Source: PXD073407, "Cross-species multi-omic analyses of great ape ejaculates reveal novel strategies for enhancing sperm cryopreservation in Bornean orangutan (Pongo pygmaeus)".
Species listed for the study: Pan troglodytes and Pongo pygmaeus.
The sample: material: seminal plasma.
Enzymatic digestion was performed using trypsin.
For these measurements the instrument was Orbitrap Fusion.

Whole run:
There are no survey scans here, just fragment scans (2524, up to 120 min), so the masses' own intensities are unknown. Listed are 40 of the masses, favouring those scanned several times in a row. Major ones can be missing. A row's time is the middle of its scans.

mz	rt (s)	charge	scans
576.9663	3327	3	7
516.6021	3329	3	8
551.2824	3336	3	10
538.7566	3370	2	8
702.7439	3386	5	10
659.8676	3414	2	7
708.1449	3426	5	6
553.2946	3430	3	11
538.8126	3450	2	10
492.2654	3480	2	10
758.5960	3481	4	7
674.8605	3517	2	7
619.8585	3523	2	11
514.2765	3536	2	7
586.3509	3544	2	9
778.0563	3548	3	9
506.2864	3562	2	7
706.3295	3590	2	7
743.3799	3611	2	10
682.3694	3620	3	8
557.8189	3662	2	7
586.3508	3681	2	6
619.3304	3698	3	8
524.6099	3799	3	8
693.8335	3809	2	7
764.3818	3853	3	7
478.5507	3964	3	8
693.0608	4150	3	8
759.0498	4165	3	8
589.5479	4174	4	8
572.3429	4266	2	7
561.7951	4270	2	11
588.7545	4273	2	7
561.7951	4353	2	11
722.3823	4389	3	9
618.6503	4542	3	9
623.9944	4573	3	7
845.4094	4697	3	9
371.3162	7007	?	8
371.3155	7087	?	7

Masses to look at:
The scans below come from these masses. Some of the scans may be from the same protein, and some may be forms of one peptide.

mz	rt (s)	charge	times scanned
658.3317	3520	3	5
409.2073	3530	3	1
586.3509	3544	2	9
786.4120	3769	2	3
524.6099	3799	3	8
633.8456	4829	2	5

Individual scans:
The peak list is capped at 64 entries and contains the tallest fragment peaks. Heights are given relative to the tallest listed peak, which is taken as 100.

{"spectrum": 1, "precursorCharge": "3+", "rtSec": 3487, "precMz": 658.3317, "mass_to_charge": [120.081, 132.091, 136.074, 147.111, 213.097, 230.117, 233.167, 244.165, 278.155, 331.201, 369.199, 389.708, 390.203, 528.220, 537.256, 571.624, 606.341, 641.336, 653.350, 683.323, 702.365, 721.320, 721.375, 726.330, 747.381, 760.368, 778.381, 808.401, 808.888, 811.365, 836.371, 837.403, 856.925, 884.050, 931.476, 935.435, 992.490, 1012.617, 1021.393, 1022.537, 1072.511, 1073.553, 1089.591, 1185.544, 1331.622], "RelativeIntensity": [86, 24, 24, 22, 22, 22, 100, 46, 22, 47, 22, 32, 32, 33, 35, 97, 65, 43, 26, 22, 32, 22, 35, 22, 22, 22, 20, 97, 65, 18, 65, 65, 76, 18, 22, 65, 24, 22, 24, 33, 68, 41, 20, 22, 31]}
Proposed sequence: FLPPDAFIHVDDFQSPK
Confidence: secure
Protein: 4-galactosyl-N-acetylglucosaminide 3-alpha-L-fucosyltransferase FUT5 (FUT5, Q8HYJ4, Pongo pygmaeus) (or a close relative)
Fragment ions:
- Imm-F, 120.081
- y1, 147.111
- a2, 233.167
- y2, 244.165
- y3, 331.201
- y5, 606.341
- b6, 641.336
- y12²⁺, 702.365
- y14²⁺, 808.401
- y7, 836.371
- y15²⁺, 856.925
- y8, 935.435
- y9, 1072.511

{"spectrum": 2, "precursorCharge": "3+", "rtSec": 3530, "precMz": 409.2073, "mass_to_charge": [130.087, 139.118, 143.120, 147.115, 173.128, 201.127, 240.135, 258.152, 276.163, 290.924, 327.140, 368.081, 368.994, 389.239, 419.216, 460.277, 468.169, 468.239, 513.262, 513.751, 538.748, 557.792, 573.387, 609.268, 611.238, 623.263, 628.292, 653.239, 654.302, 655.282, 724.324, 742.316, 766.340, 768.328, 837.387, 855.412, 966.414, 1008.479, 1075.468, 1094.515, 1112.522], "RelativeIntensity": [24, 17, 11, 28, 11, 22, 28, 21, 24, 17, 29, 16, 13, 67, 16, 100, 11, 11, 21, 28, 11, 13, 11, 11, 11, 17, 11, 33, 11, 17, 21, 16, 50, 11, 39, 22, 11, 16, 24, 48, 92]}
Proposed sequence: no reliable match

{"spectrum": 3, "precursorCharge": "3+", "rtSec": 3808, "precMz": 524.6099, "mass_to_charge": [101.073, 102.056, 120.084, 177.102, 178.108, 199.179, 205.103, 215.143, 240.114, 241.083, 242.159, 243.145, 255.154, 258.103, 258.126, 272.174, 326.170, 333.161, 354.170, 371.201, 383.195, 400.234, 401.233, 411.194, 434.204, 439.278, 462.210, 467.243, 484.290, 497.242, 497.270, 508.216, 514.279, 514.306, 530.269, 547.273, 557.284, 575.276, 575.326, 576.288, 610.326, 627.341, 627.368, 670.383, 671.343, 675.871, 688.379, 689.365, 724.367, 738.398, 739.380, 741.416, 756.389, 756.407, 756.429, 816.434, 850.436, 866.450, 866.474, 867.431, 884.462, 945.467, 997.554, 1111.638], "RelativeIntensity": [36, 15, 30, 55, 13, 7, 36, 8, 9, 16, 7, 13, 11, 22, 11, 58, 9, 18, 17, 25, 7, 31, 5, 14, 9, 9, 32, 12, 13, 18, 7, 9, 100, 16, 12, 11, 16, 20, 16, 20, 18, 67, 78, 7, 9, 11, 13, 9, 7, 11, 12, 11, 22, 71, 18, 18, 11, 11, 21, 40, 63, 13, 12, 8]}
Proposed sequence: GFQQ[Deamidated]LLQELNQPR
Confidence: probable
Lower-ranked matches: GFQ[Deamidated]QLLQELNQPR (outside chance)
Protein: SERPINA5 isoform 1 (SERPINA5, A0A6D2Y2U2, Pan troglodytes)
Fragment ions, taking the likeliest candidate:
- Imm-Q, 101.073
- Imm-E, 102.056
- Imm-F, 120.084
- a2, 177.102
- b2, 205.103
- y2, 272.174
- b3, 333.161
- y3, 400.234
- b4, 462.210
- y4-NH3, 497.242
- y4, 514.279
- b5-H2O, 557.284
- b5, 575.276
- y5-NH3, 610.326
- y5, 627.368
- b6-NH3, 671.343
- y11-NH3²⁺, 675.871
- b6, 688.379
- y6-H2O, 738.398
- y6-NH3, 739.380
- y6, 756.407
- b7, 816.434
- y7-H2O, 866.450
- y7-NH3, 867.431
- y7, 884.462
- b8, 945.467
- y8, 997.554

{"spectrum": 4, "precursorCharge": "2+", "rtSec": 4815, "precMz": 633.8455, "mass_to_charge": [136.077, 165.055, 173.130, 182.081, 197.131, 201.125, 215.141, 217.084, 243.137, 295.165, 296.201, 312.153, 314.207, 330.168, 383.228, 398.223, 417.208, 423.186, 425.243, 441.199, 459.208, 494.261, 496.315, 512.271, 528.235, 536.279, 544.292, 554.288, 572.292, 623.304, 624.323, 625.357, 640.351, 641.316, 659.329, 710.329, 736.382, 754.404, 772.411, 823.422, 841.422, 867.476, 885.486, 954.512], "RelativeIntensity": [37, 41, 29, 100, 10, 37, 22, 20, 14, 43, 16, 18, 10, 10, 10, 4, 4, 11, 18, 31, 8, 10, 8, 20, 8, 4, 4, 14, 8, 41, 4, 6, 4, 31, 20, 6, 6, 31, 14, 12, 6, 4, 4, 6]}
Proposed sequence: ELSELSLLSLY
Confidence: secure
Protein: acid phosphatase (ACPP, Q3I1Z6, Pongo pygmaeus)
Fragment ions:
- Imm-Y, 136.077
- internal-LS-CO, 173.130
- y1, 182.081
- internal-LS, 201.125
- a2, 215.141
- internal-SE, 217.084
- b2, 243.137
- y2, 295.165
- b3-H2O, 312.153
- internal-LSL, 314.207
- b3, 330.168
- b4-H2O, 441.199
- b4, 459.208
- b5-H2O, 554.288
- b5, 572.292
- b6-H2O, 641.316
- b6, 659.329
- b7-H2O, 754.404
- b7, 772.411
- b8-H2O, 867.476
- b8, 885.486
- b9-H2O, 954.512

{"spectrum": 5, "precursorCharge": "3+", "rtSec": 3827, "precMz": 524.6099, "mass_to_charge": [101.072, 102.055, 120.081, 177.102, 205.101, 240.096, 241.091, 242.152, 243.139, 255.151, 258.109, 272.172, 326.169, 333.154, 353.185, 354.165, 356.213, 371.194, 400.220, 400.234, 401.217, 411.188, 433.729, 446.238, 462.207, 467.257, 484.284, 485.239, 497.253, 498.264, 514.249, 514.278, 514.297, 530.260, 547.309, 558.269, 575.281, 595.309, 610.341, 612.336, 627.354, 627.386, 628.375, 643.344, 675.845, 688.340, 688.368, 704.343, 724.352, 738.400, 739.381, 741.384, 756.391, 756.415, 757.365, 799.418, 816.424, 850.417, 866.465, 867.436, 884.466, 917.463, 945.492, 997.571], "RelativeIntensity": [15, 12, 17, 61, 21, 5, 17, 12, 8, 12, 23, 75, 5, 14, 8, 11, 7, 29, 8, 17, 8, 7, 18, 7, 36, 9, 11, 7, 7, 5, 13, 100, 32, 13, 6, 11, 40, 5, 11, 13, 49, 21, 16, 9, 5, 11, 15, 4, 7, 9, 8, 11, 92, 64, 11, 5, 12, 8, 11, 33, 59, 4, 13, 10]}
Same precursor as scan 3 and at about the same time. Recurring here: scan 3's b6, b7, y2, y3, y4, y5, y6 and y7.
Proposed sequence: GFQQ[Deamidated]LLQELNQPR
Confidence: probable
Lower-ranked matches: GFQ[Deamidated]QLLQELNQPR (outside chance)
Protein: SERPINA5 isoform 1 (SERPINA5, A0A6D2Y2U2, Pan troglodytes)
Fragment ions, taking the likeliest candidate:
- Imm-Q, 101.072
- Imm-E, 102.055
- Imm-F, 120.081
- a2, 177.102
- b2, 205.101
- internal-LQ, 242.152
- internal-QQ[Deamidated], 258.109
- y2, 272.172
- b3, 333.154
- internal-QQ[Deamidated]L, 371.194
- y3, 400.234
- y7-H2O²⁺, 433.729
- b4, 462.207
- internal-QELN, 485.239
- y4-NH3, 497.253
- y4, 514.278
- y9-NH3²⁺, 547.309
- b5, 575.281
- y5-NH3, 610.341
- y5, 627.354
- y11-NH3²⁺, 675.845
- b6, 688.368
- y6-H2O, 738.400
- y6-NH3, 739.381
- y6, 756.391
- b7, 816.424
- y7-H2O, 866.465
- y7-NH3, 867.436
- y7, 884.466

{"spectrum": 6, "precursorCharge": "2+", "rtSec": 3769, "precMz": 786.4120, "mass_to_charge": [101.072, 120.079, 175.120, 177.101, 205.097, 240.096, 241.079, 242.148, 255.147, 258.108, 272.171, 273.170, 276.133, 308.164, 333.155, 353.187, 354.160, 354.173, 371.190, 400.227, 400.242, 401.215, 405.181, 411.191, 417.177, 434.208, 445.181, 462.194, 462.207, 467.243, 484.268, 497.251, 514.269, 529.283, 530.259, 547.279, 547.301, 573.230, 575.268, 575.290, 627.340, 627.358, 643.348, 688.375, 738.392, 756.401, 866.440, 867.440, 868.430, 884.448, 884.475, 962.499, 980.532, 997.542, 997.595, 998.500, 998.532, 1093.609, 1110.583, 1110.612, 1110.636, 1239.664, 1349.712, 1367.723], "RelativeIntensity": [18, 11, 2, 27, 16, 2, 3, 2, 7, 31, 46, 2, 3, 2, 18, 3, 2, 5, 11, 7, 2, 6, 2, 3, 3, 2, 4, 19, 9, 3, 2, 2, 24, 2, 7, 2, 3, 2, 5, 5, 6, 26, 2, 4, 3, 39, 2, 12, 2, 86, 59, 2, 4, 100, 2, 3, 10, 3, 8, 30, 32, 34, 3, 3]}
Same neutral mass as scan 3, in a different charge state. Recurring here: scan 3's b6, y2, y3, y4, y5, y6, y7 and y8.
Proposed sequence: GFQQ[Deamidated]LLQELNQPR
Confidence: secure
Protein: SERPINA5 isoform 1 (SERPINA5, A0A6D2Y2U2, Pan troglodytes)
Fragment ions:
- Imm-Q, 101.072
- Imm-F, 120.079
- y1, 175.120
- a2, 177.101
- b2, 205.097
- internal-LQ, 242.148
- y2-NH3, 255.147
- internal-QQ[Deamidated], 258.108
- y2, 272.171
- internal-FQ, 276.133
- b3, 333.155
- internal-QQ[Deamidated]L, 371.190
- y3, 400.227
- b4, 462.194
- y4-NH3, 497.251
- y4, 514.269
- y9-NH3²⁺, 547.301
- b5, 575.290
- y5, 627.358
- b6, 688.375
- y6-H2O, 738.392
- y6, 756.401
- y7-H2O, 866.440
- y7-NH3, 867.440
- y7, 884.448
- y8-NH3, 980.532
- y8, 997.542
- y9-NH3, 1093.609
- y9, 1110.636
- y10, 1239.664
- y11-H2O, 1349.712
- y11, 1367.723

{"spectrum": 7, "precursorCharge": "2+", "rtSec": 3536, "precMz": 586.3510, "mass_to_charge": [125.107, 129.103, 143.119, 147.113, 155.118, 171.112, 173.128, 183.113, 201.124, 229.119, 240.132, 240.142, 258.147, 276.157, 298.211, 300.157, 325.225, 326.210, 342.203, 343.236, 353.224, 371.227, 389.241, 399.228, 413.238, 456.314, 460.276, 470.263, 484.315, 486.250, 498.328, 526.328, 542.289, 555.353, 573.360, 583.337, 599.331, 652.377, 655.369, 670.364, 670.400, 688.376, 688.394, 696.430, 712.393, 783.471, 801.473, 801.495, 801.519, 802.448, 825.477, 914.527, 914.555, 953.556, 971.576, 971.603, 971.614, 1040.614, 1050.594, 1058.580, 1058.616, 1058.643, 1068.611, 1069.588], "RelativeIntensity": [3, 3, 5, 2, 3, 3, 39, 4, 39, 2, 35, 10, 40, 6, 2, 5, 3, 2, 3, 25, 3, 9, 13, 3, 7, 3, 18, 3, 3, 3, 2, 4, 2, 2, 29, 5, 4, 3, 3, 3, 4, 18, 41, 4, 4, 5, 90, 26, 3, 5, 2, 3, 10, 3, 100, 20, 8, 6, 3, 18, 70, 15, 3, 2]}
Proposed sequence: LSGLLDLALEK
Confidence: secure
Protein: Alpha-amylase (AMY2A, H2PZI5, Pan troglodytes)
Fragment ions:
- y1-H2O, 129.103
- internal-GL-CO, 143.119
- y1, 147.113
- internal-GL, 171.112
- a2, 173.128
- b2-H2O, 183.113
- b2, 201.124
- internal-LD, 229.119
- b3-H2O, 240.132
- b3, 258.147
- y2, 276.157
- internal-LAL, 298.211
- internal-DLA, 300.157
- internal-LLD, 342.203
- a4, 343.236
- b4-H2O, 353.224
- b4, 371.227
- y3, 389.241
- internal-GLLD, 399.228
- internal-LDLA, 413.238
- y4, 460.276
- b5, 484.315
- y5-H2O, 555.353
- y5, 573.360
- b6, 599.331
- y6, 688.394
- b8, 783.471
- y7, 801.473
- y8, 914.555
- y9-H2O, 953.556
- y9, 971.576
- y10-H2O, 1040.614
- y10, 1058.616

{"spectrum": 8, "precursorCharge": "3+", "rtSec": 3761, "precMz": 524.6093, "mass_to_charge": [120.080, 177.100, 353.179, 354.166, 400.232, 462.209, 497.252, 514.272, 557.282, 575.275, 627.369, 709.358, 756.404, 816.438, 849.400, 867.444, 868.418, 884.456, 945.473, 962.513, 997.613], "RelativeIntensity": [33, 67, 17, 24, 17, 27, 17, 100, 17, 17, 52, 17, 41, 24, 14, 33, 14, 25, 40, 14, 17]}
The same precursor as scan 3. The peaks in common include that scan's b5, b7, b8, y3, y4, y5, y6 and y7.
Proposed sequence: GFQQ[Deamidated]LLQELNQPR
Confidence: uncertain
Lower-ranked matches: GFQ[Deamidated]QLLQELNQPR (uncertain)
Protein: SERPINA5 isoform 1 (SERPINA5, A0A6D2Y2U2, Pan troglodytes)
Fragment ions, taking the likeliest candidate:
- Imm-F, 120.080
- a2, 177.100
- y3, 400.232
- b4, 462.209
- y4-NH3, 497.252
- y4, 514.272
- b5-H2O, 557.282
- b5, 575.275
- y5, 627.369
- y6, 756.404
- b7, 816.438
- y7-NH3, 867.444
- y7, 884.456
- b8, 945.473

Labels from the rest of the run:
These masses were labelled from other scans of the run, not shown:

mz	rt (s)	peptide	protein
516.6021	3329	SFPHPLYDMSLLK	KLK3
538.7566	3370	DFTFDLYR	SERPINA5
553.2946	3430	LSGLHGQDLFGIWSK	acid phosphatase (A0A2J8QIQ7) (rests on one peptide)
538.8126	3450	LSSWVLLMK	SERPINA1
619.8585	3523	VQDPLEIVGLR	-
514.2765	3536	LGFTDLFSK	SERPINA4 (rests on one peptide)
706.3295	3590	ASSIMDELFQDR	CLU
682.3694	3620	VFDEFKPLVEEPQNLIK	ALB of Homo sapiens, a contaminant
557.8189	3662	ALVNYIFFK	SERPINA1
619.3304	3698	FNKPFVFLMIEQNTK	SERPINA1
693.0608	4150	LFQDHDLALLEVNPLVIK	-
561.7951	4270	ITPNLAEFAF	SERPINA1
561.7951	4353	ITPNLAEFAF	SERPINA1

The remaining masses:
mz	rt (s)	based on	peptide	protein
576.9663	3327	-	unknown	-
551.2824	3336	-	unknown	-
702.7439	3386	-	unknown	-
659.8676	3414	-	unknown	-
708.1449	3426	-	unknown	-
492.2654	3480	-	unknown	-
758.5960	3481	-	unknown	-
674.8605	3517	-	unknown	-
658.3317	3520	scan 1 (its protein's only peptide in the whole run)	FLPPDAFIHVDDFQSPK	FUT5 (or a close relative) (rests on one peptide)
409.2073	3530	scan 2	unknown	-
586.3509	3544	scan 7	LSGLLDLALEK	AMY2A
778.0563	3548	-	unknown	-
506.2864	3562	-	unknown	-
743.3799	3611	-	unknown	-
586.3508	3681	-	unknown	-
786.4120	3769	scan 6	GFQQ[Deamidated]LLQELNQPR	SERPINA5
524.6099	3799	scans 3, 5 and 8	GFQQ[Deamidated]LLQELNQPR (site uncertain)	SERPINA5
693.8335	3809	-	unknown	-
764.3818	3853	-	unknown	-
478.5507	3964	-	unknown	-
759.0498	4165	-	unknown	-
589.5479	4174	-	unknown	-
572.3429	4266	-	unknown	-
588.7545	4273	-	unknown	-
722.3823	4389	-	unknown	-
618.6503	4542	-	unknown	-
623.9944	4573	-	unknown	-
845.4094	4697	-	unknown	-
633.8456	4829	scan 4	ELSELSLLSLY	ACPP
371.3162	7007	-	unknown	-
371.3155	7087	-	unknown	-